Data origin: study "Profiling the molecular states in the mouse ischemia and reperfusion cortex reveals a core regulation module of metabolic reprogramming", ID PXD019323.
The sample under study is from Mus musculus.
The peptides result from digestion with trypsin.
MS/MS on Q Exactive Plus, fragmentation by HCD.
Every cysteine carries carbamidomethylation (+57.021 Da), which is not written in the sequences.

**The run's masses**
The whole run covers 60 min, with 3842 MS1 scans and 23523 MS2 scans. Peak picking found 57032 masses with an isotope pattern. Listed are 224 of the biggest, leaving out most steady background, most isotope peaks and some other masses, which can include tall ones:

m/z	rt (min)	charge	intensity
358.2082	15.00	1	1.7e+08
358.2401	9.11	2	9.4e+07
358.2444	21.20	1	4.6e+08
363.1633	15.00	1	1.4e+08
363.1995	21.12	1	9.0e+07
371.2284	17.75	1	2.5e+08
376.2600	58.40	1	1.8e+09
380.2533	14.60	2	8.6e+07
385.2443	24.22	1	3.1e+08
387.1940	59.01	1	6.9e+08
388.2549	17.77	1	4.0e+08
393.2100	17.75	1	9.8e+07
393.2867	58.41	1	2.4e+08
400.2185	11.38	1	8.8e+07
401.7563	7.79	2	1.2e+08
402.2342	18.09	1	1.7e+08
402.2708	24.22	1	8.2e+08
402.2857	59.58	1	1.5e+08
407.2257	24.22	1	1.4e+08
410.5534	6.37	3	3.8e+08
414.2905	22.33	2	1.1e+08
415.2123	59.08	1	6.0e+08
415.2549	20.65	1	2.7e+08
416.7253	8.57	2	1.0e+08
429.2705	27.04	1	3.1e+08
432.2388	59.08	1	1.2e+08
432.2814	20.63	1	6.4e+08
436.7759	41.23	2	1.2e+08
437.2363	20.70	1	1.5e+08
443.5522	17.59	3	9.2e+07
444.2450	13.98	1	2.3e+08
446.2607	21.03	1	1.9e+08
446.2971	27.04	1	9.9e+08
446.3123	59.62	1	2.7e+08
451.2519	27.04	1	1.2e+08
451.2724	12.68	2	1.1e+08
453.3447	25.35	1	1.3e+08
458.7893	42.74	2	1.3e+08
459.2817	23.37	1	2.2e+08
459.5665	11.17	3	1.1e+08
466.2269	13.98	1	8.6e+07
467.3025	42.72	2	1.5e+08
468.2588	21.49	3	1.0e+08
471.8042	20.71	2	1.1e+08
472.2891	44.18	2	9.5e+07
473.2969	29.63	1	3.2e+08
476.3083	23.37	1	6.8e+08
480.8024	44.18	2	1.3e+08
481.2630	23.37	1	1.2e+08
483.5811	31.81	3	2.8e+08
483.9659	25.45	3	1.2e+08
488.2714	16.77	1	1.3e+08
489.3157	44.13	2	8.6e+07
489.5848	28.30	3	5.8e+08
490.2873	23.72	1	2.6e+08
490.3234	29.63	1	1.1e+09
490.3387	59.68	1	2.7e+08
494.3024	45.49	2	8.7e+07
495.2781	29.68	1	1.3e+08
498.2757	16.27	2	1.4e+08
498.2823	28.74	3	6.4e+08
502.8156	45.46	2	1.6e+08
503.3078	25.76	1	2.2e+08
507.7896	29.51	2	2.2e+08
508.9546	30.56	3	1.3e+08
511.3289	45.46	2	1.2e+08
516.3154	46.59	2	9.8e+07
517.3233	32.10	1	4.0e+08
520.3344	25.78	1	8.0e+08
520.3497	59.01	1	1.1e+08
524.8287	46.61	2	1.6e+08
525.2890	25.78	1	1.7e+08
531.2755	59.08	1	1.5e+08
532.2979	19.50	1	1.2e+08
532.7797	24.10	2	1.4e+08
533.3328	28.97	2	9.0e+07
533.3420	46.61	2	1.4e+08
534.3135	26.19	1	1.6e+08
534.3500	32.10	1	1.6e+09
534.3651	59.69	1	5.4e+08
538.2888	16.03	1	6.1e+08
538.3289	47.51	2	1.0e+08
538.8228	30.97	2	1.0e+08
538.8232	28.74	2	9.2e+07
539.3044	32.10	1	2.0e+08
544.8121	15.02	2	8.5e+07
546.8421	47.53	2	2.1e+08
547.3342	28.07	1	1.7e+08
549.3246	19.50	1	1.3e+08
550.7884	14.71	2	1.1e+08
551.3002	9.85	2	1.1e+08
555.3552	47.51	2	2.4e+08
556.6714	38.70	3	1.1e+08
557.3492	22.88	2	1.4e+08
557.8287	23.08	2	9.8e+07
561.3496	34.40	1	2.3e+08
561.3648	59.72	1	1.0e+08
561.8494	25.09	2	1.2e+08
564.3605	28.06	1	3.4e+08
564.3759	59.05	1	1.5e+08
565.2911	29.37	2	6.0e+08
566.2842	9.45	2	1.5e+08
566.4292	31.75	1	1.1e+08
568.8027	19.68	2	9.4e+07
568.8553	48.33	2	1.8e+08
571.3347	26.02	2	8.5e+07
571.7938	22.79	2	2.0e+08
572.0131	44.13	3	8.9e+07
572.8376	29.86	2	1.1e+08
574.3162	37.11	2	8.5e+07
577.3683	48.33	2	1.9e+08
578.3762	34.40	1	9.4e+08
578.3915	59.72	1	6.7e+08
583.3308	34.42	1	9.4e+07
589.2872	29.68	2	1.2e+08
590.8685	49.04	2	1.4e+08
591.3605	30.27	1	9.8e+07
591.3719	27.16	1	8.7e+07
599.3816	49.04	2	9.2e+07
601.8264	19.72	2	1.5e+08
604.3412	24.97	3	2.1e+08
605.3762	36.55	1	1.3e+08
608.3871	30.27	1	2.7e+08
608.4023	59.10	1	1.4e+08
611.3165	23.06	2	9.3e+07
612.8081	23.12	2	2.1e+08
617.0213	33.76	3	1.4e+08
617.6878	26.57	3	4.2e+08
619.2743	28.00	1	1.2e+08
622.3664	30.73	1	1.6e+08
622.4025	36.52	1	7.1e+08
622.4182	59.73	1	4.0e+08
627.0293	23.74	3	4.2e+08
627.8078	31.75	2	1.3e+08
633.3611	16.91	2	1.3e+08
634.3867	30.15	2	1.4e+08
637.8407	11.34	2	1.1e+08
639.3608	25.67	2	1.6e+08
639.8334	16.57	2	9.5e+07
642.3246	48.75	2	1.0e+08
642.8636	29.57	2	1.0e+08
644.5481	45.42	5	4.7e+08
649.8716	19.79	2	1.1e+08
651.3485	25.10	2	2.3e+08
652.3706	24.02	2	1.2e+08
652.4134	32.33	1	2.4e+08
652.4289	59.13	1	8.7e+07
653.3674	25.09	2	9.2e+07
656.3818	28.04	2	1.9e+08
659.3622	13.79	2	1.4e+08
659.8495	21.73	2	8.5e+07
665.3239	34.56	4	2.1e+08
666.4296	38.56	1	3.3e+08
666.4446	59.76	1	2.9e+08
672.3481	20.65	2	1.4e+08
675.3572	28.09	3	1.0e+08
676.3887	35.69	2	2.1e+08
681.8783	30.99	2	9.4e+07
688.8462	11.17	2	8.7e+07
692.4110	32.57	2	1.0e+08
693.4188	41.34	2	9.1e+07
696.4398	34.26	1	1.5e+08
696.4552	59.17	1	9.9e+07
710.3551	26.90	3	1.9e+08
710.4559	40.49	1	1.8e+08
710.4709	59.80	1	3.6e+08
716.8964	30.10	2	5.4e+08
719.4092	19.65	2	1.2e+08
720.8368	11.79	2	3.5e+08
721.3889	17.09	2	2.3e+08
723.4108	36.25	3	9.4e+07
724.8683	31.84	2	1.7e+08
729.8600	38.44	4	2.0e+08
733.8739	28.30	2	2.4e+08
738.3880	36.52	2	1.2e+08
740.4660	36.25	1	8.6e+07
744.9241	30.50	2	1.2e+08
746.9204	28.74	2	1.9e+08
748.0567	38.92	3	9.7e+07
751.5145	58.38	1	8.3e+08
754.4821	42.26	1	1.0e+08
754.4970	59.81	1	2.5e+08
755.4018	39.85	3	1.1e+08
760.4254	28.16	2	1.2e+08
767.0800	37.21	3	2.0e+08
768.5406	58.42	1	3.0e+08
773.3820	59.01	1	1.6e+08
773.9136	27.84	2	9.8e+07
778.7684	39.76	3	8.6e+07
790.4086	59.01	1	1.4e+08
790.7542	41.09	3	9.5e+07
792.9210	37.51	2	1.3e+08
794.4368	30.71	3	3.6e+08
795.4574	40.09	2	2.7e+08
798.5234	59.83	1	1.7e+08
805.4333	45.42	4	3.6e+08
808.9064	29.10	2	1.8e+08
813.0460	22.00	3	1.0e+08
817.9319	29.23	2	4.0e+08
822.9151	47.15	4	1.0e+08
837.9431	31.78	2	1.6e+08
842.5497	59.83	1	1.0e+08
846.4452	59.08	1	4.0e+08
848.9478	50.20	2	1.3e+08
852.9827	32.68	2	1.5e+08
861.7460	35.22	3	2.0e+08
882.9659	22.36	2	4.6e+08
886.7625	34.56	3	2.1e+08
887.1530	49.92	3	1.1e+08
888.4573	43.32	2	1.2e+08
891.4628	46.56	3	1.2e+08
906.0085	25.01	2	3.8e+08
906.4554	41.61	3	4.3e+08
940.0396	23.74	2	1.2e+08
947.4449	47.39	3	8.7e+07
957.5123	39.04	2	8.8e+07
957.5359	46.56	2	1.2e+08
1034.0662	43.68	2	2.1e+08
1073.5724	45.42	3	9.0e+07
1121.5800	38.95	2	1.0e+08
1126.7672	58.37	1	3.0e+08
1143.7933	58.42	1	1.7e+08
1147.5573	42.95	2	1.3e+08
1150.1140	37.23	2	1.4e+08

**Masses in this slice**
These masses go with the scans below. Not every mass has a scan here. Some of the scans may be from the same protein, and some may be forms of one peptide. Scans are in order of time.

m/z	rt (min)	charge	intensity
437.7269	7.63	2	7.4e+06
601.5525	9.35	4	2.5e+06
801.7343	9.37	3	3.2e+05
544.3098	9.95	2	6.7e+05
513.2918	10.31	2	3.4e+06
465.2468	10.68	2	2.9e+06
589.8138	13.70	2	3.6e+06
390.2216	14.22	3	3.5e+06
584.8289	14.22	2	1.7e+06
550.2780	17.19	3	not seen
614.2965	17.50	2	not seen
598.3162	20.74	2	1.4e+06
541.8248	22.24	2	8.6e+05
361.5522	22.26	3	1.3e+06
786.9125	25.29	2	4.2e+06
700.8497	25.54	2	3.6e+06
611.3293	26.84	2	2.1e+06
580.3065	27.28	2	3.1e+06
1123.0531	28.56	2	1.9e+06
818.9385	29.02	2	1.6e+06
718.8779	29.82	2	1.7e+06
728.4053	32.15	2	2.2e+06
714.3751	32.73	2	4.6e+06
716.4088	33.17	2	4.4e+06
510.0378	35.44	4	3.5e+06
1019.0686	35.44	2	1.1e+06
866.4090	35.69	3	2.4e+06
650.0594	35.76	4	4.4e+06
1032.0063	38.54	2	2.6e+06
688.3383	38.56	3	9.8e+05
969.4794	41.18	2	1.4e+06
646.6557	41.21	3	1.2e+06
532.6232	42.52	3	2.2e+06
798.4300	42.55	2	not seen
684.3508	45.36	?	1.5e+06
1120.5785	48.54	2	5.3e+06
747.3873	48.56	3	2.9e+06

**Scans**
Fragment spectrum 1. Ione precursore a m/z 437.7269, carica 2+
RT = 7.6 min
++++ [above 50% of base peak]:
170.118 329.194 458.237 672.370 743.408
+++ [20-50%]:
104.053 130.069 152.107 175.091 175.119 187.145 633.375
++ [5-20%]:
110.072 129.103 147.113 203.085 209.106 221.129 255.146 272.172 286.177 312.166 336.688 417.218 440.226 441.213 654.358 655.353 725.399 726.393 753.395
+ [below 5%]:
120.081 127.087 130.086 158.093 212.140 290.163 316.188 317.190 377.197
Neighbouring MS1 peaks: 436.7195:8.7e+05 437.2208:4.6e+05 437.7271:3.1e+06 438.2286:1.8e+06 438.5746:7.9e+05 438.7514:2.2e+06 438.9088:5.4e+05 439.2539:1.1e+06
Candidate peptides:
1. MAK(hib)EGPR (90%)
Protein: Myelin-associated oligodendrocyte basic protein (Mobp, Q9D2P8)
Fragment matches: imm. M (104.053), y1-NH3 (158.093), a2 (175.091), y1 (175.119), b2 (203.085), y2-NH3 (255.146), y2 (272.172), int AK(hib) (286.177), y3-NH3 (312.166), y3 (329.194), y5^2 (336.688), b3 (417.218), y4-H2O (440.226), y4-NH3 (441.213), y4 (458.237), y5-H2O (654.358), y5 (672.370), y6-H2O (725.399), y6 (743.408)

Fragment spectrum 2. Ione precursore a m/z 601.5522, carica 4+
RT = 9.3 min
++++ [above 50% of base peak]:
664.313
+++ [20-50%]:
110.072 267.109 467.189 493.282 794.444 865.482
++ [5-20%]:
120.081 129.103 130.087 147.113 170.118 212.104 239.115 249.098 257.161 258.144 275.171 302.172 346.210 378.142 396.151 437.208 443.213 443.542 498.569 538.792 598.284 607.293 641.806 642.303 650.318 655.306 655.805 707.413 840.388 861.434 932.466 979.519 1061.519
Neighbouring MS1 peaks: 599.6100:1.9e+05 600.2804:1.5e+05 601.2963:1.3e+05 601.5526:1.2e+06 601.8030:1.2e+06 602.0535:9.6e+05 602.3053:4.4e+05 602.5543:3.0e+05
Candidate peptides:
1. HEEAPGHRPTTNPNASK(hib)FAQK (90%)
Protein: Cysteine and glycine-rich protein 1 (Csrp1, P97315)
Fragment matches: imm. H (110.072), imm. F (120.081), y1-H2O (129.103), y1-NH3 (130.087), y1 (147.113), int NP (212.104), a2 (239.115), b2-H2O (249.098), y2-H2O (257.161), y2-NH3 (258.144), b2 (267.109), y2 (275.171), int SK(hib) (302.172), y3 (346.210), b3-H2O (378.142), b3 (396.151), b12^3 (443.213), b4 (467.189), y4 (493.282), y9^2 (538.792), b11-H2O^2 (598.284), b11^2 (607.293), b12-H2O^2 (655.306), b12-NH3^2 (655.805), b12^2 (664.313), y5 (707.413), y6 (794.444), b16-NH3^2 (840.388), y7 (865.482), y8 (979.519)

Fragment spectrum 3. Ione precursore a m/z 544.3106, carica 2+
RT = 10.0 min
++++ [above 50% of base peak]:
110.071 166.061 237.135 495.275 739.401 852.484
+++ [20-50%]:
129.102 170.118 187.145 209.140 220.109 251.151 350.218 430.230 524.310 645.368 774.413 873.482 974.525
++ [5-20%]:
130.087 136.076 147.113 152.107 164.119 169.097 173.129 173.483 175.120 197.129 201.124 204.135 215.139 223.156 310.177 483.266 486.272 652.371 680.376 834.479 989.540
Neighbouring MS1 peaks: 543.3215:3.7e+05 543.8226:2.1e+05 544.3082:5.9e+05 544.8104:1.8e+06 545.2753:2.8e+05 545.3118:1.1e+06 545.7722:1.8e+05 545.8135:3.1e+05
Candidate peptides:
1. ITVEQQK(hib)R (90%)
Protein: Ras-related protein Rab-8A (Rab8a, P55258)
Fragment matches: y1 (175.120), a2 (187.145), b2-H2O (197.129), b2 (215.139), y4 (645.368), y5 (774.413), y6 (873.482), y7 (974.525)

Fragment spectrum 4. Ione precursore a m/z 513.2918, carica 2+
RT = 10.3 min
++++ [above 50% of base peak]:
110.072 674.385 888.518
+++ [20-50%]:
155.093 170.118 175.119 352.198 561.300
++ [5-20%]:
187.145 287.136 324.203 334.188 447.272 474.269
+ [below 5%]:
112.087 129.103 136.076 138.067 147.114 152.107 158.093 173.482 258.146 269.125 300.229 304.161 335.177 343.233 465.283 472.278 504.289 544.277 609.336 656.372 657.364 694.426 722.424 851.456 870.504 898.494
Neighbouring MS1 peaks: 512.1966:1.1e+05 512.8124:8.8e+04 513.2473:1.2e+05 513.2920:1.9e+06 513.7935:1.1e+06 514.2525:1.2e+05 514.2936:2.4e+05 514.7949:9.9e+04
Candidate peptides:
1. HK(hib)LSGIER (90%)
Protein: Glutamate decarboxylase 1 (Gad1, P48318)
Fragment matches: imm. H (110.072), imm. R-NH3 (112.087), y1-NH3 (158.093), y1 (175.119), int LSG (258.146), y2-NH3 (287.136), y2 (304.161), a2 (324.203), b2-H2O (334.188), b2 (352.198), b3-H2O (447.272), b3 (465.283), int K(hib)LSG (472.278), y4 (474.269), parent-H2O^2 (504.289), y5-NH3 (544.277), y5 (561.300), b5 (609.336), y6-H2O (656.372), y6-NH3 (657.364), y6 (674.385), a6 (694.426), b6 (722.424), b7 (851.456), y7-H2O (870.504), y7 (888.518)

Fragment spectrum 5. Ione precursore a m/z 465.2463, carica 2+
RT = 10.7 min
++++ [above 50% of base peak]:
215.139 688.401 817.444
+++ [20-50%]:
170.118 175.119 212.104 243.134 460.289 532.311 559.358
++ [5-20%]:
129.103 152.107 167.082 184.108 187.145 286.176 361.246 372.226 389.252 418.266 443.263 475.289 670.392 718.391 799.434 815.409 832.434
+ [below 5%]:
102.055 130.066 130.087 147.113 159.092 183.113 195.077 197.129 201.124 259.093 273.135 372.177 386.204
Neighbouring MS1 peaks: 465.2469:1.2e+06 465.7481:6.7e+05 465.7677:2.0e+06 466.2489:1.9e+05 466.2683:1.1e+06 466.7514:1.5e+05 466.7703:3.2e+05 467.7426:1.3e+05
Candidate peptides:
1. PNWGGGK(hib)K (90%)
Protein: Cysteine and glycine-rich protein 1 (Csrp1, P97315)
Fragment matches: y1-H2O (129.103), y1-NH3 (130.087), y1 (147.113), imm. W (159.092), a2 (184.108), b2-NH3 (195.077), b2 (212.104), y2 (361.246), int GGGK(hib) (386.204), y3 (418.266), y4 (475.289), y5 (532.311), y6 (718.391), y7-NH3 (815.409), y7 (832.434)

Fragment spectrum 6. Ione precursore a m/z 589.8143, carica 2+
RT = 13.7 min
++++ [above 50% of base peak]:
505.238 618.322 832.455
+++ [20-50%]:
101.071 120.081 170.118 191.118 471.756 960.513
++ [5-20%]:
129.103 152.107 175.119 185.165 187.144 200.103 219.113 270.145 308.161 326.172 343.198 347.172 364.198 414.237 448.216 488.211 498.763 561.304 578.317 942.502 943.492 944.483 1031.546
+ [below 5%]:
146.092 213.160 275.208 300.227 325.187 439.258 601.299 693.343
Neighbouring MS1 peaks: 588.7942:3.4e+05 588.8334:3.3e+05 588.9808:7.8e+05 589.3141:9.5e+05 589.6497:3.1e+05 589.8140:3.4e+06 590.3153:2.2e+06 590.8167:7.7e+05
Candidate peptides:
1. FAQK(hib)IGGSER (90%)
Protein: Cysteine and glycine-rich protein 1 (Csrp1, P97315)
Fragment matches: imm. Q (101.071), imm. F (120.081), y1 (175.119), a2 (191.118), int AQ (200.103), b2 (219.113), int QK(hib) (343.198), b3 (347.172), int AQK(hib) (414.237), y4 (448.216), y8-H2O^2 (471.756), y5-NH3 (488.211), y5 (505.238), b4 (561.304), y6-NH3 (601.299), y6 (618.322), y7 (832.455), y8-H2O (942.502), y8-NH3 (943.492), y8 (960.513), y9 (1031.546)

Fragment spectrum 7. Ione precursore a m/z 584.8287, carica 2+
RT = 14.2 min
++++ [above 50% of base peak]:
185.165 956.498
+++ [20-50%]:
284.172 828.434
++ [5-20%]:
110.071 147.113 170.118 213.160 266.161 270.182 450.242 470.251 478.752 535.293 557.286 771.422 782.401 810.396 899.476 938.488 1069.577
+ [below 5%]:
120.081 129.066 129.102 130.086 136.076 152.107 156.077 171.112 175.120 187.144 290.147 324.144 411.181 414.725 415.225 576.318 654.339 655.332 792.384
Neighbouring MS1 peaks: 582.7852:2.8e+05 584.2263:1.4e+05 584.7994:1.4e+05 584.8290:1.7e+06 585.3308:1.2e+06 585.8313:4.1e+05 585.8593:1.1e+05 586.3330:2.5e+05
Candidate peptides:
1. VIGAGK(hib)SWHK (90%)
Protein: Cysteine and glycine-rich protein 1 (Csrp1, P97315)
Fragment matches: imm. H (110.071), int GA (129.066), y1-H2O (129.102), y1-NH3 (130.086), y1 (147.113), int IG (171.112), a2 (185.165), b2 (213.160), y2-H2O (266.161), b3 (270.182), y2 (284.172), int WH (324.144), int SWH (411.181), y6^2 (414.725), y6^2 13C (415.225), y7^2 (450.242), y3 (470.251), y8^2 (478.752), y9^2 (535.293), y4 (557.286), parent-NH3^2 (576.318), y5 (771.422), y6 (828.434), y7 (899.476), y8-H2O (938.488), y8 (956.498), y9 (1069.577)

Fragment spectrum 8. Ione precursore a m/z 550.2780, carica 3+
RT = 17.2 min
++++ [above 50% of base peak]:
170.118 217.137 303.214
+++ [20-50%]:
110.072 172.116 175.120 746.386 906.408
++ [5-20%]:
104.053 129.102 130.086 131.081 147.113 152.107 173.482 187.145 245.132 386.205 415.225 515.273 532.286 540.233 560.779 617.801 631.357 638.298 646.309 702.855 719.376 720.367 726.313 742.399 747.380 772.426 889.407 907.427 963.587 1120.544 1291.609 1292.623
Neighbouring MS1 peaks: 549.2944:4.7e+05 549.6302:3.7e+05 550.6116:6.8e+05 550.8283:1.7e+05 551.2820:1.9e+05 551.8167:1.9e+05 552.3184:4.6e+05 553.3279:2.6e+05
Candidate peptides:
1. MILGNK(hib)CDVNDKR (90%)
Protein: Ras-related protein Rab-8A (Rab8a, P55258)
Fragment matches: imm. M (104.053), y1 (175.120), a2 (217.137), b2 (245.132), y2 (303.214), int GNK(hib) (386.205), y4 (532.286), y8^2 (560.779), y9^2 (617.801), y5 (631.357), y10^2 (646.309), y11^2 (702.855), y6 (746.386), y7 (906.408), y8 (1120.544), y10 (1291.609), y10 13C (1292.623)

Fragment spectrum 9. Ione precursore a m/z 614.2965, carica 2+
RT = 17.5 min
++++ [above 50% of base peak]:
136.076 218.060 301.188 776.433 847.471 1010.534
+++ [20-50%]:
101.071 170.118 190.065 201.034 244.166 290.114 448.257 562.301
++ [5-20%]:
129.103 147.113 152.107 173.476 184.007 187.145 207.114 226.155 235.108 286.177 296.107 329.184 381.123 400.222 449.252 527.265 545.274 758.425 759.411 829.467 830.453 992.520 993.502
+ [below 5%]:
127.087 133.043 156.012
Candidate peptides:
1. GCYAK(hib)NFGPK (90%)
Protein: Cysteine and glycine-rich protein 1 (Csrp1, P97315) (or a close relative)
Fragment matches: y1-H2O (129.103), imm. C(cam) (133.043), imm. Y (136.076), y1 (147.113), a2 (190.065), int YA-CO (207.114), b2 (218.060), y2-H2O (226.155), int YA (235.108), y2 (244.166), int AK(hib) (286.177), y3 (301.188), int K(hib)N (329.184), b3 (381.123), int AK(hib)N (400.222), y4 (448.257), y5-NH3 (545.274), y5 (562.301), y6-NH3 (759.411), y6 (776.433), y7 (847.471), y8-NH3 (993.502), y8 (1010.534)

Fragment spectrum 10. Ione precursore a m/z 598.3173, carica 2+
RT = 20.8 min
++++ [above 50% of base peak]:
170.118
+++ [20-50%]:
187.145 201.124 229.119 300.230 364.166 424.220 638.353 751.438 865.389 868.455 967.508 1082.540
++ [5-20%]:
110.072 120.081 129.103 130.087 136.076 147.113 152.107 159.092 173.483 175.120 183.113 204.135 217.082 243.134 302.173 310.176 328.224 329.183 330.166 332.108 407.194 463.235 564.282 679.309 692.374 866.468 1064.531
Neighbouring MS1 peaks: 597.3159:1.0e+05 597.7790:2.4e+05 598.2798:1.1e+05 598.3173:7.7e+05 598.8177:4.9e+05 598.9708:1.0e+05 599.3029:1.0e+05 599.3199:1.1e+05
Candidate peptides:
1. LDTDLK(hib)NYK (90%)
Protein: COP9 signalosome complex subunit 1 (Gps1, Q99LD4)
Fragment matches: y1-H2O (129.103), y1-NH3 (130.087), imm. Y (136.076), y1 (147.113), a2 (201.124), int DT (217.082), b2 (229.119), int LK(hib)-CO (300.230), a3 (302.173), y2 (310.176), int LK(hib) (328.224), int K(hib)N (329.183), b3 (330.166), int DTD (332.108), y3-NH3 (407.194), y3 (424.220), y4 (638.353), y5 (751.438), y6 (866.468), y7 (967.508), y8-H2O (1064.531), y8 (1082.540)

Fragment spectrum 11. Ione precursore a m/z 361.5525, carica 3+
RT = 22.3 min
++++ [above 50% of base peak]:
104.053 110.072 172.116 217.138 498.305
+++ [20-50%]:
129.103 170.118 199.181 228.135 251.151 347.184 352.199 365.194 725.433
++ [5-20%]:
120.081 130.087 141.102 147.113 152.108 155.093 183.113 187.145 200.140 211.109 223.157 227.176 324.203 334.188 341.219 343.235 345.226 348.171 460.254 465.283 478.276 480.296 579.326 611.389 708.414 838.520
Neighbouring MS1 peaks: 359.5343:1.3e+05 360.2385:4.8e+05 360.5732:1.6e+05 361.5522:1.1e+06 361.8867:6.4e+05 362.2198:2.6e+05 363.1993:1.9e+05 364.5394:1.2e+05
Candidate peptides:
1. MLLNLHK(hib)K (90%)
Protein: 26S proteasome non-ATPase regulatory subunit 14 (Psmd14, O35593)
Fragment matches: imm. M (104.053), imm. H (110.072), y1-H2O (129.103), y1-NH3 (130.087), y1 (147.113), a2 (217.138), int LLN (341.219), y2-H2O (343.235), int NLH (365.194), b7-NH3^2 (460.254), int LHK(hib) (465.283), int LNLH (478.276), y3-H2O (480.296), y3 (498.305), int NLHK(hib) (579.326), y4 (611.389), y5 (725.433), y6 (838.520)

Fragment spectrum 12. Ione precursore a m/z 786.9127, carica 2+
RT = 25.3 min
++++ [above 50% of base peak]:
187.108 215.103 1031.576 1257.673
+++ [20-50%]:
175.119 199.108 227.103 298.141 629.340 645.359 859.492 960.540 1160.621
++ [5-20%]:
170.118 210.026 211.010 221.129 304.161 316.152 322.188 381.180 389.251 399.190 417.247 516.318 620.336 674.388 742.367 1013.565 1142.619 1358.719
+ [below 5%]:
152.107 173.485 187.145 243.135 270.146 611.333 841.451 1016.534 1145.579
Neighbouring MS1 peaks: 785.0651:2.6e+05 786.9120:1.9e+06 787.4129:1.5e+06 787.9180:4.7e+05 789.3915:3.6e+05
Candidate peptides:
1. DVTPEATK(hib)EVIER (90%)
Protein: Gephyrin (Gphn, Q8BUV3)
Fragment matches: y1 (175.119), a2 (187.108), int TP (199.108), b2 (215.103), int PE (227.103), int IE (243.135), b3-H2O (298.141), y2 (304.161), b3 (316.152), int TPEA (399.190), y3 (417.247), y4 (516.318), y10-H2O^2 (620.336), y10^2 (629.340), y5 (645.359), int PEATK(hib)E (742.367), y6 (859.492), y7 (960.540), y8-H2O (1013.565), y8 (1031.576), y9-H2O (1142.619), y9 (1160.621), y10 (1257.673), y11 (1358.719)

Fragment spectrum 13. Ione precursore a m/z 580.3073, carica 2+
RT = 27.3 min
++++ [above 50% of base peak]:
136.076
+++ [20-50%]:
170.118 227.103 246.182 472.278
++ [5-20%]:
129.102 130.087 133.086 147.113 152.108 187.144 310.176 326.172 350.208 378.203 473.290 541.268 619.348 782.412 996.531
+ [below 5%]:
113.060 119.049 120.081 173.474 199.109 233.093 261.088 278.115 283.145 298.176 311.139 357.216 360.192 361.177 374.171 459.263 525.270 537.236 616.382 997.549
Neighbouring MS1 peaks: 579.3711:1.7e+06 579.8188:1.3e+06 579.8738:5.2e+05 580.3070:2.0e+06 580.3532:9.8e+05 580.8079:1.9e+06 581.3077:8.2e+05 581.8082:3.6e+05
Candidate peptides:
1. YK(hib)YFPEVK (90%)
Protein: Glutamate decarboxylase 1 (Gad1, P48318)
Fragment matches: imm. F (120.081), y1-H2O (129.102), y1-NH3 (130.087), imm. Y (136.076), y1 (147.113), int PE-CO (199.109), int PE (227.103), y2 (246.182), int YF-CO (283.145), y5^2 (310.176), int YF (311.139), int PEV (326.172), a2 (350.208), y3-H2O (357.216), b2-H2O (360.192), b2-NH3 (361.177), int FPE (374.171), b2 (378.203), y4 (472.278), int K(hib)YF (525.270), int YFPE (537.236), b3 (541.268), y5 (619.348), y6 (782.412)

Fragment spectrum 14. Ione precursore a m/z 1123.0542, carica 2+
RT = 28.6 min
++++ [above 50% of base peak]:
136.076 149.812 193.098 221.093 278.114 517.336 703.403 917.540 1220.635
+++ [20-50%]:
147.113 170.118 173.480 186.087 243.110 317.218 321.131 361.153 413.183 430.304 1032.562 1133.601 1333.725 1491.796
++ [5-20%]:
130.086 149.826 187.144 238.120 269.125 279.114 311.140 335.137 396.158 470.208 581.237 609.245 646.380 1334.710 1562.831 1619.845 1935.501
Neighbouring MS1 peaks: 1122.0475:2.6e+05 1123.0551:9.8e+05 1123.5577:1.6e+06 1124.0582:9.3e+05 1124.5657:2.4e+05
Candidate peptides:
1. GYGYGQGAGTLSTDK(hib)GESLGIK (90%)
Protein: Cysteine and glycine-rich protein 1 (Csrp1, P97315)
Fragment matches: y1-NH3 (130.086), imm. Y (136.076), y1 (147.113), int GQ (186.087), a2 (193.098), b2 (221.093), int GQG (243.110), b3 (278.114), y3 (317.218), y4 (430.304), y5 (517.336), y6 (646.380), y7 (703.403), y8 (917.540), y9 (1032.562), y10 (1133.601), y11 (1220.635), y12 (1333.725), y14 (1491.796), y15 (1562.831), y16 (1619.845)

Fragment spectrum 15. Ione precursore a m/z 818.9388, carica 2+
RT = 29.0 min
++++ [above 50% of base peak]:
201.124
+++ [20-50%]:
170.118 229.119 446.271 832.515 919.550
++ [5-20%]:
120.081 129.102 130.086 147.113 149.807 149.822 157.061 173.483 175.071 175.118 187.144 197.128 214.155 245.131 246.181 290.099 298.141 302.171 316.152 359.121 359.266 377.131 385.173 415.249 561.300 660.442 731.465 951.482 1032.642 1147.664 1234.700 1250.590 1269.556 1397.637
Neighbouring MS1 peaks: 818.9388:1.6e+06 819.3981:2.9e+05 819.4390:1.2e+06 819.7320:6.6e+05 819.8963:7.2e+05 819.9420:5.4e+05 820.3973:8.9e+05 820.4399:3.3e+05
Candidate peptides:
1. DLSSSDLSTASK(hib)IVK (90%)
Protein: Pregnancy zone protein (Pzp, Q61838)
Fragment matches: y1-H2O (129.102), y1-NH3 (130.086), y1 (147.113), int SS-H2O (157.061), int SS (175.071), a2 (201.124), b2 (229.119), y2 (246.181), int SSD (290.099), b3-H2O (298.141), int SK(hib) (302.171), b3 (316.152), y3 (359.266), int SSSD (377.131), b4-H2O (385.173), y5 (660.442), y6 (731.465), y7 (832.515), y8 (919.550), y9 (1032.642), y10 (1147.664), y11 (1234.700)

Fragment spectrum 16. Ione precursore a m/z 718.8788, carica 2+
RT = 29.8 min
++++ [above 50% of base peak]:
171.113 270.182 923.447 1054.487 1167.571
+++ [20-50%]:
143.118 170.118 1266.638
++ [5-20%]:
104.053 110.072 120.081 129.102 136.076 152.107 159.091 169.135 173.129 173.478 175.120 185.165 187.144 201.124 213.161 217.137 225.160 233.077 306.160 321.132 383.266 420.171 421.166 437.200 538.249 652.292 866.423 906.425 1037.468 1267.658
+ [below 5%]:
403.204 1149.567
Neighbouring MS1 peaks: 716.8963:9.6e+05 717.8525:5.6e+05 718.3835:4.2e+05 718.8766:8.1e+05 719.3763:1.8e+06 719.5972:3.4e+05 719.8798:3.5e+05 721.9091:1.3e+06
Candidate peptides:
1. AVVLMGK(hib)NTMMR (90%)
Protein: Large ribosomal subunit protein uL10 (Rplp0, P14869)
Fragment matches: imm. M (104.053), a2 (143.118), b2 (171.113), y1 (175.120), int VL-CO (185.165), int VL (213.161), b3 (270.182), y2 (306.160), b4 (383.266), int MGK(hib) (403.204), y3-NH3 (420.171), y3 (437.200), y4 (538.249), y5 (652.292), y6 (866.423), y7-NH3 (906.425), y7 (923.447), y8-NH3 (1037.468), y8 (1054.487), y9-H2O (1149.567), y9 (1167.571), y10 (1266.638)

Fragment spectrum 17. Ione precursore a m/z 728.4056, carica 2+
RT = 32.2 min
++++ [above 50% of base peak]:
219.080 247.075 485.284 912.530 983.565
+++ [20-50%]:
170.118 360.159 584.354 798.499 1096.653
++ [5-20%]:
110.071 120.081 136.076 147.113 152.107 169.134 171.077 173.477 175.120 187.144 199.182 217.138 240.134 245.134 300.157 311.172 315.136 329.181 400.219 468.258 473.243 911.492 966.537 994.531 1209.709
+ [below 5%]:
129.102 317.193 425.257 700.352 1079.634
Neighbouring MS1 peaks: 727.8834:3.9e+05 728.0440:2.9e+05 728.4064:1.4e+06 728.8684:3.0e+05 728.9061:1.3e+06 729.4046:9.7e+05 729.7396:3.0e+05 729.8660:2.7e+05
Candidate peptides:
1. DMLLANK(hib)VPAAAR (90%)
Protein: Large ribosomal subunit protein uL10 (Rplp0, P14869)
Fragment matches: y1 (175.120), int ML-CO (217.138), a2 (219.080), int PAA (240.134), int ML (245.134), b2 (247.075), int PAAA (311.172), y3 (317.193), int NK(hib) (329.181), b3 (360.159), int ANK(hib) (400.219), y5-NH3 (468.258), b4 (473.243), y5 (485.284), y6 (584.354), y8 (912.530), y9-NH3 (966.537), y9 (983.565), y10 (1096.653)

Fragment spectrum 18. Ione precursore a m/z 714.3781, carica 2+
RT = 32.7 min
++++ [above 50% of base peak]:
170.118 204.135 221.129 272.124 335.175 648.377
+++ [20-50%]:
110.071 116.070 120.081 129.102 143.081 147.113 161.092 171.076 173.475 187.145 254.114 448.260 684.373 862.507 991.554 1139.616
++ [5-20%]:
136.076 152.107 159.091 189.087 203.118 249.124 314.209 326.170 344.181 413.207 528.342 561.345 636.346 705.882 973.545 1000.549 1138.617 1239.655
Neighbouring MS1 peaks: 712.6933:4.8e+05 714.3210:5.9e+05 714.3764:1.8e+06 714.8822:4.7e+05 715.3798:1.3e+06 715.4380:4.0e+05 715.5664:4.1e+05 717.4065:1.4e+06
Candidate peptides:
1. STTFEK(hib)SLLMGK (90%)
Protein: COP9 signalosome complex subunit 1 (Gps1, Q99LD4)
Fragment matches: imm. F (120.081), y1-H2O (129.102), y1 (147.113), a2 (161.092), b2-H2O (171.076), b2 (189.087), y2 (204.135), int TF-CO (221.129), int TF (249.124), b3-H2O (272.124), int SLL (314.209), int EK(hib)-H2O (326.170), y3 (335.175), int EK(hib) (344.181), y4 (448.260), int K(hib)SLL (528.342), y5 (561.345), y6 (648.377), y7 (862.507), y8-H2O (973.545), y8 (991.554), y9 (1138.617), y9 13C (1139.616), y10 (1239.655)

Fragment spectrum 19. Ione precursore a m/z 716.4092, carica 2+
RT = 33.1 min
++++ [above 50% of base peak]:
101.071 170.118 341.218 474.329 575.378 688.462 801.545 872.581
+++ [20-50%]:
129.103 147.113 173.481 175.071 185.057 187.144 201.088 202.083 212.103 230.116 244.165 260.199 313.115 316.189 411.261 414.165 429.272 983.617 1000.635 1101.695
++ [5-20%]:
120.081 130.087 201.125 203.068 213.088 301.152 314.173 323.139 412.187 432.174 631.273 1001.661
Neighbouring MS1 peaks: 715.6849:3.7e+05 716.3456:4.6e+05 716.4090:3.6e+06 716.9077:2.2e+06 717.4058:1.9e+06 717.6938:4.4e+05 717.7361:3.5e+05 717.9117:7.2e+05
Candidate peptides:
1. DSQTQAILTK(hib)LK (90%)
Protein: COP9 signalosome complex subunit 1 (Gps1, Q99LD4)
Fragment matches: imm. Q (101.071), y1-H2O (129.103), y1-NH3 (130.087), y1 (147.113), a2 (175.071), b2-H2O (185.057), b2 (203.068), int QT-H2O (212.103), int QT (230.116), y2 (260.199), int TQA (301.152), b3-H2O (313.115), int TK(hib) (316.189), int LTK(hib)-H2O (411.261), b4-H2O (414.165), int LTK(hib) (429.272), b4 (432.174), y3 (474.329), y4 (575.378), b6 (631.273), y5 (688.462), y6 (801.545), y7 (872.581), y8-NH3 (983.617), y8 (1000.635), y9 (1101.695)

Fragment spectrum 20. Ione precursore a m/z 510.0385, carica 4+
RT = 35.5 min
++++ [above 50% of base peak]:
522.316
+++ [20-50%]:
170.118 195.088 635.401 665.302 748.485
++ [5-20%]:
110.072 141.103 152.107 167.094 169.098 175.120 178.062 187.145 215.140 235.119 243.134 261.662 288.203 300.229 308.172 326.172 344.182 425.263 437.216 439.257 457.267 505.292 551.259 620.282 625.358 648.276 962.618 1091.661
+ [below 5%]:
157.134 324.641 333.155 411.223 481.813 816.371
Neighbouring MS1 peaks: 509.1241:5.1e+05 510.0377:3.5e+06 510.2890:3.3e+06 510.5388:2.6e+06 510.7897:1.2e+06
Candidate peptides:
1. GHLENNPALEK(hib)LLPHIR (90%)
Protein: Large ribosomal subunit protein uL10 (Rplp0, P14869)
Fragment matches: imm. H (110.072), int PA-CO (141.103), a2 (167.094), int PA (169.098), y1 (175.120), b2 (195.088), int LE-CO (215.140), int PH (235.119), int LE (243.134), y4^2 (261.662), y2 (288.203), b3 (308.172), b6-NH3^2 (324.641), int EK(hib)-H2O (326.172), b6^2 (333.155), int EK(hib) (344.182), int PALE (411.223), y3 (425.263), b4 (437.216), int LEK(hib)-H2O (439.257), int LEK(hib) (457.267), y7^2 (481.813), y4-NH3 (505.292), y4 (522.316), b5 (551.259), int PALEK(hib) (625.358), y5 (635.401), b6-NH3 (648.276), b6 (665.302), y6 (748.485), b8-NH3 (816.371), y7 (962.618), y8 (1091.661)

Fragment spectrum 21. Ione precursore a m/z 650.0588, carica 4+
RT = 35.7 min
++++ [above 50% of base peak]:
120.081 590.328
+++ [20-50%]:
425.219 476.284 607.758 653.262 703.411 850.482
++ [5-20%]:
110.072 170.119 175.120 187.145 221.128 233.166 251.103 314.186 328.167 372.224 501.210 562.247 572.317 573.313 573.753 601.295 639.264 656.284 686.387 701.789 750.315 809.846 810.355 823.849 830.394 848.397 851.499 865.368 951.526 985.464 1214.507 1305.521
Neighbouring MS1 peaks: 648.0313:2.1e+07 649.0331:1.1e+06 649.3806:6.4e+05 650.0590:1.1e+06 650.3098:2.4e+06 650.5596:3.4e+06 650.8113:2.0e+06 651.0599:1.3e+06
Candidate peptides:
1. FSEHFSIHCCPPFTFLNSK(hib)R (90%)
Protein: Myelin-associated oligodendrocyte basic protein (Mobp, Q9D2P8)
Fragment matches: imm. H (110.072), imm. F (120.081), y1 (175.120), y2-NH3 (372.224), y3 (476.284), b4 (501.210), y4-H2O (572.317), y4 (590.328), b10^2 (653.262), y5-NH3 (686.387), b11^2 (701.789), y5 (703.411), b12^2 (750.315), b13^2 (823.849), b7 (848.397), y6 (850.482), b14-H2O^2 (865.368), y7 (951.526), b8 (985.464), b10 (1305.521)

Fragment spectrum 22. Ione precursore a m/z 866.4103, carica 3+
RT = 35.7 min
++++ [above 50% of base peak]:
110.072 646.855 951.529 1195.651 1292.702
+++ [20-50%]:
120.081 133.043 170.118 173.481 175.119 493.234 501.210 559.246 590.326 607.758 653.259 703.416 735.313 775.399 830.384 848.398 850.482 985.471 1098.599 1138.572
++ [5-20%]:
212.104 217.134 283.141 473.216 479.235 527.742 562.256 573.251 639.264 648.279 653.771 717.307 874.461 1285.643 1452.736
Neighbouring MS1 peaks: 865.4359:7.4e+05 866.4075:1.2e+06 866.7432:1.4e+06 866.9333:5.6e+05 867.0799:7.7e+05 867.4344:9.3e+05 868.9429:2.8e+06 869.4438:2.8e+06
The same neutral mass as scan 21, at another charge and at about the same time. Recurring here: scan 21's b4, b7, b10^2, y1, y4, y5, y6 and y7.
Candidate peptides:
1. FSEHFSIHCCPPFTFLNSK(hib)R (90%)
Protein: Myelin-associated oligodendrocyte basic protein (Mobp, Q9D2P8)
Fragment matches: imm. H (110.072), imm. F (120.081), imm. C(cam) (133.043), y1 (175.119), a4 (473.216), b8^2 (493.234), b4 (501.210), b9^2 (573.251), y4 (590.326), y10^2 (646.855), b5 (648.279), b10^2 (653.259), y5 (703.416), b6-H2O (717.307), b6 (735.313), b7-H2O (830.384), b7 (848.398), y6 (850.482), y7 (951.529), y8 (1098.599), y9 (1195.651), y10 (1292.702), y11 (1452.736)

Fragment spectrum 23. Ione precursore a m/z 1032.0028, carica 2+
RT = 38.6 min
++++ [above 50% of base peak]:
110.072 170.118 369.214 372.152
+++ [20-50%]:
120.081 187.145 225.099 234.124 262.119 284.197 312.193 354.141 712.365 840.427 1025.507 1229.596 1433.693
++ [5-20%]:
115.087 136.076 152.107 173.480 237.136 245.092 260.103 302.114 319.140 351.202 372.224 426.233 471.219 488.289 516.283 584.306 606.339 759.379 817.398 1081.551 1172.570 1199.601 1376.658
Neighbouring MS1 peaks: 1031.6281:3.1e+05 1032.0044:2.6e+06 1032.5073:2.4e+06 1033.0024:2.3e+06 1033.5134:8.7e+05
Candidate peptides:
1. NFGPK(hib)GFGFGQGAGALVHSE (90%)
Protein: Cysteine and glycine-rich protein 1 (Csrp1, P97315)
Fragment matches: imm. H (110.072), imm. F (120.081), int HS (225.099), a2 (234.124), int VH (237.136), b2-NH3 (245.092), b2 (262.119), int ALV (284.197), b3-NH3 (302.114), int PK(hib) (312.193), b3 (319.140), y3-H2O (354.141), int GPK(hib) (369.214), y3 (372.152), int GPK(hib)G (426.233), y4 (471.219), int FGPK(hib) (516.283), y5 (584.306), y7 (712.365), b7-NH3 (817.398), y9 (840.427), y11 (1025.507), y12 (1172.570), y13 (1229.596), y14 (1376.658), y15 (1433.693)

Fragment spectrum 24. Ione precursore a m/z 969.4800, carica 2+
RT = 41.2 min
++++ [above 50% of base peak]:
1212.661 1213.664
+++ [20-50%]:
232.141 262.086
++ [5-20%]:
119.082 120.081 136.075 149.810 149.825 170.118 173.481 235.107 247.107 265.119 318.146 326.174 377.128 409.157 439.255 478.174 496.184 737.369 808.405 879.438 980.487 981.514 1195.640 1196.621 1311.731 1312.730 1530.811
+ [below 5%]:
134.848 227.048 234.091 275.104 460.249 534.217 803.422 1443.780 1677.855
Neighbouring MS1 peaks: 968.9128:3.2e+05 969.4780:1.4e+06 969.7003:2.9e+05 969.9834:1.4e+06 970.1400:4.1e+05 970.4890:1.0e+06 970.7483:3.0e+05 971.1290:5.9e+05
Candidate peptides:
1. TCFSMVPALQK(hib)ELDGR (90%)
Protein: Isochorismatase domain-containing protein 2A (Isoc2a, P85094)
Fragment matches: imm. F (120.081), y2 (232.141), a2 (234.091), b2 (262.086), int SMV (318.146), b3 (409.157), y4 (460.249), b4-H2O (478.174), b4 (496.184), y6 (803.422), y10-NH3 (1195.640), y10 (1212.661), y11 (1311.731), y11 13C (1312.730)

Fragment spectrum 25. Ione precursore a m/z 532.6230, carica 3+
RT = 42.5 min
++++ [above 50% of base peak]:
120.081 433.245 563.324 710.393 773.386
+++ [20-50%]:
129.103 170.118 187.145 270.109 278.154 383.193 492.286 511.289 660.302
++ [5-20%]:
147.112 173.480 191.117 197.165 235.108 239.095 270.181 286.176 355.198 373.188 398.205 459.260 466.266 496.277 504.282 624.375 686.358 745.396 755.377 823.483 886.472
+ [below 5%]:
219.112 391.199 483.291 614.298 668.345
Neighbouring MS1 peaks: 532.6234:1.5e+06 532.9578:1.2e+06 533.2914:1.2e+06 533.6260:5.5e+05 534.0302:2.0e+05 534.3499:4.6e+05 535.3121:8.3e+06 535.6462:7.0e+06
Candidate peptides:
1. DFKPGDLIFAK(hib)MK (90%)
Protein: PC4 and SFRS1-interacting protein (Psip1, Q99JF8)
Fragment matches: imm. F (120.081), y1-H2O (129.103), y1 (147.112), int FA-CO (191.117), int FA (219.112), a2 (235.108), int PGD (270.109), y2 (278.154), int AK(hib) (286.176), b3-H2O (373.188), int PGDL (383.193), b3 (391.199), int KPGD (398.205), int FAK(hib) (433.245), y3 (492.286), int PGDLI (496.277), y4 (563.324), b6 (660.302), y5 (710.393), a7 (745.396), b7-H2O (755.377), b7 (773.386), y6 (823.483), b8 (886.472)

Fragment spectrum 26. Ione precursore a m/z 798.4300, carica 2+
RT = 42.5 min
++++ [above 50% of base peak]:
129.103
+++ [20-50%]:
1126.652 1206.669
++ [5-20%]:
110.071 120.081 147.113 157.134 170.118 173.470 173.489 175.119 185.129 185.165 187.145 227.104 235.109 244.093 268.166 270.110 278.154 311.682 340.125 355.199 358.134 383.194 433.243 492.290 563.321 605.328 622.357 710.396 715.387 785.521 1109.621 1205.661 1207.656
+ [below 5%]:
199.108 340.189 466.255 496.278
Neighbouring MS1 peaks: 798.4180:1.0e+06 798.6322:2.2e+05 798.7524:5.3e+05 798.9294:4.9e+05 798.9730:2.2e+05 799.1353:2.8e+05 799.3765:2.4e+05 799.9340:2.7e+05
Same neutral mass as scan 25, at another charge and at about the same time. Shared peaks include that scan's y1, y2, y3, y4 and y5.
Candidate peptides:
1. DFKPGDLIFAK(hib)MK (75%)
Protein: PC4 and SFRS1-interacting protein (Psip1, Q99JF8), if the peptide is right
Fragment matches: imm. F (120.081), y1-H2O (129.103), y1 (147.113), a2 (235.109), y2 (278.154), y3 (492.290), y4 (563.321), y5 (710.396), y10 (1205.661)

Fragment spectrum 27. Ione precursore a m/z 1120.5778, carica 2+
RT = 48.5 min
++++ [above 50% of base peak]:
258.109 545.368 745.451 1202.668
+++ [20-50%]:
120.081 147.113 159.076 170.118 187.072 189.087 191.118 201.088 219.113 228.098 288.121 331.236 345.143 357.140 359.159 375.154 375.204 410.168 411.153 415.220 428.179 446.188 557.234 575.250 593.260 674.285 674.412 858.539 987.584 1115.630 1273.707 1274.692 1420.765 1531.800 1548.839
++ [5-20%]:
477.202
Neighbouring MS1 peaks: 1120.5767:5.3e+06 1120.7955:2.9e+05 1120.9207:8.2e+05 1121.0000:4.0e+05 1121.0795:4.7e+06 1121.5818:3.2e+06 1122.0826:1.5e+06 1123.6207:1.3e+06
Candidate peptides:
1. STGEAFVQFASQEIAEK(hib)ALK (90%)
Protein: Heterogeneous nuclear ribonucleoprotein H2 (Hnrnph2, P70333) (or a close relative)
Fragment matches: imm. F (120.081), y1 (147.113), int TG (159.076), int GE (187.072), b2 (189.087), int AF-CO (191.118), int EA (201.088), int AF (219.113), b3-H2O (228.098), int QE (258.109), int TGE (288.121), y3 (331.236), int SQE (345.143), b4-H2O (357.140), int TGEA (359.159), b4 (375.154), int FVQ (375.204), int AEK(hib) (415.220), b5-H2O (428.179), b5 (446.188), y4 (545.368), b6-H2O (575.250), b6 (593.260), y5 (674.412), y6 (745.451), y7 (858.539), y8 (987.584), y9 (1115.630), y10 (1202.668), y11 (1273.707), y12 (1420.765), y13-NH3 (1531.800), y13 (1548.839)

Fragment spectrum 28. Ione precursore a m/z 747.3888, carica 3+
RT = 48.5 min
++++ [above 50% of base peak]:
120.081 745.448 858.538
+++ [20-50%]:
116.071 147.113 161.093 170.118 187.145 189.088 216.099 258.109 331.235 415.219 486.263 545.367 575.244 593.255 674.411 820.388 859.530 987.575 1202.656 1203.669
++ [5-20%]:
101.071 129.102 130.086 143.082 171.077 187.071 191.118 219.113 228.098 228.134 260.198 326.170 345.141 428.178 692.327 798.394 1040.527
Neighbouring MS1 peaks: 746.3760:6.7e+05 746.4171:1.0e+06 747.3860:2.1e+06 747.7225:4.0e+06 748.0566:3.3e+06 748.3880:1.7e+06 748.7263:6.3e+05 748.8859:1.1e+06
The same neutral mass as scan 27, in a different charge state and at about the same time. Recurring here: scan 27's y1, y3, y4, y5, y6, y7, y8 and y10.
Candidate peptides:
1. STGEAFVQFASQEIAEK(hib)ALK (90%)
Protein: Heterogeneous nuclear ribonucleoprotein H2 (Hnrnph2, P70333) (or a close relative)
Fragment matches: imm. Q (101.071), imm. F (120.081), y1-H2O (129.102), y1-NH3 (130.086), y1 (147.113), a2 (161.093), b2-H2O (171.077), int GE (187.071), b2 (189.088), int AF-CO (191.118), int SQ (216.099), int AF (219.113), b3-H2O (228.098), int VQ (228.134), int QE (258.109), y2 (260.198), y3 (331.235), int SQE (345.141), int AEK(hib) (415.219), b5-H2O (428.178), y4 (545.367), b6-H2O (575.244), b6 (593.255), y5 (674.411), b7 (692.327), y6 (745.448), b8 (820.388), y7 (858.538), y8 (987.575), y10 (1202.656), y10 13C (1203.669)

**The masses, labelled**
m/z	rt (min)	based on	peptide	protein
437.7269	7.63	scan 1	MAK(hib)EGPR	Mobp
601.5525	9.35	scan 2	HEEAPGHRPTTNPNASK(hib)FAQK	Csrp1
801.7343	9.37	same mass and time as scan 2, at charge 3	HEEAPGHRPTTNPNASK(hib)FAQK	Csrp1
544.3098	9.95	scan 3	ITVEQQK(hib)R	Rab8a
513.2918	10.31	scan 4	HK(hib)LSGIER	Gad1
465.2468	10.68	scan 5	PNWGGGK(hib)K	Csrp1
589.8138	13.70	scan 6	FAQK(hib)IGGSER	Csrp1
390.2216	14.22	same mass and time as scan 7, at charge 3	VIGAGK(hib)SWHK	Csrp1
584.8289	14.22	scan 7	VIGAGK(hib)SWHK	Csrp1
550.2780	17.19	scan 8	MILGNK(hib)CDVNDKR	Rab8a
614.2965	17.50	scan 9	GCYAK(hib)NFGPK	Csrp1 (or a close relative)
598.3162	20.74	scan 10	LDTDLK(hib)NYK	Gps1
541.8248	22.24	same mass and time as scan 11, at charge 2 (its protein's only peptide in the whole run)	MLLNLHK(hib)K	Psmd14 (rests on one peptide)
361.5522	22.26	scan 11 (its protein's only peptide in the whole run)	MLLNLHK(hib)K	Psmd14 (rests on one peptide)
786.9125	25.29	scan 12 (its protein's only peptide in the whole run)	DVTPEATK(hib)EVIER	Gphn (rests on one peptide)
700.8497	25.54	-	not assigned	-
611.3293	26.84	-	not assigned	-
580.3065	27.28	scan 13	YK(hib)YFPEVK	Gad1
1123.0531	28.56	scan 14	GYGYGQGAGTLSTDK(hib)GESLGIK	Csrp1
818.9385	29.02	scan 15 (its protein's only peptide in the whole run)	DLSSSDLSTASK(hib)IVK	Pzp (rests on one peptide)
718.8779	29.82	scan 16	AVVLMGK(hib)NTMMR	Rplp0
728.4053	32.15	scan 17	DMLLANK(hib)VPAAAR	Rplp0
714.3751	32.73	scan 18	STTFEK(hib)SLLMGK	Gps1
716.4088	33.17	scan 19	DSQTQAILTK(hib)LK	Gps1
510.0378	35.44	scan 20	GHLENNPALEK(hib)LLPHIR	Rplp0
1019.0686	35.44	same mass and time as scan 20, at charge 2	GHLENNPALEK(hib)LLPHIR	Rplp0
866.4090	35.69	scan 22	FSEHFSIHCCPPFTFLNSK(hib)R	Mobp
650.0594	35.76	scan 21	FSEHFSIHCCPPFTFLNSK(hib)R	Mobp
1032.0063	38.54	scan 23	NFGPK(hib)GFGFGQGAGALVHSE	Csrp1
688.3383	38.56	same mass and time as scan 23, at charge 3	NFGPK(hib)GFGFGQGAGALVHSE	Csrp1
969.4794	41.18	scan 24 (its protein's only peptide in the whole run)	TCFSMVPALQK(hib)ELDGR	Isoc2a (rests on one peptide)
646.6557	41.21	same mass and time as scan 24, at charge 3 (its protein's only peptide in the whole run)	TCFSMVPALQK(hib)ELDGR	Isoc2a (rests on one peptide)
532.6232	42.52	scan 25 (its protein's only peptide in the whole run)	DFKPGDLIFAK(hib)MK	Psip1 (rests on one peptide)
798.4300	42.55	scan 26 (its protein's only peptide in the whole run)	DFKPGDLIFAK(hib)MK (uncertain)	Psip1, if the peptide is right (rests on one peptide)
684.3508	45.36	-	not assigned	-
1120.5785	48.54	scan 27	STGEAFVQFASQEIAEK(hib)ALK	Hnrnph2 (or a close relative)
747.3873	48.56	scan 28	STGEAFVQFASQEIAEK(hib)ALK	Hnrnph2 (or a close relative)

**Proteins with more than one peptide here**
- Scans 1, 21 and 22: 2 peptides of Myelin-associated oligodendrocyte basic protein (Mobp, Q9D2P8). These scans cover residues 5-11 and 18-37 of its 170 residues.
- Scans 2, 5, 6, 7, 9, 14 and 23: 7 peptides of Cysteine and glycine-rich protein 1 (Csrp1, P97315). These scans cover residues 2-9, 70-118, 132-141 and 169-193 of its 193 residues. 1 of the peptides could also come from a close relative.
- Scans 3 and 8: 2 peptides of Ras-related protein Rab-8A (Rab8a, P55258). These scans cover residues 117-129 and 191-198 of its 207 residues.
- Scans 4 and 13: 2 peptides of Glutamate decarboxylase 1 (Gad1, P48318). These scans cover residues 264-271 and 387-394 of its 593 residues.
- Scans 10, 18 and 19: 3 peptides of COP9 signalosome complex subunit 1 (Gps1, Q99LD4). These scans cover residues 125-133, 219-230 and 413-424 of its 471 residues.
- Scans 16, 17 and 20: 3 peptides of Large ribosomal subunit protein uL10 (Rplp0, P14869). These scans cover residues 51-62, 67-83 and 100-112 of its 317 residues.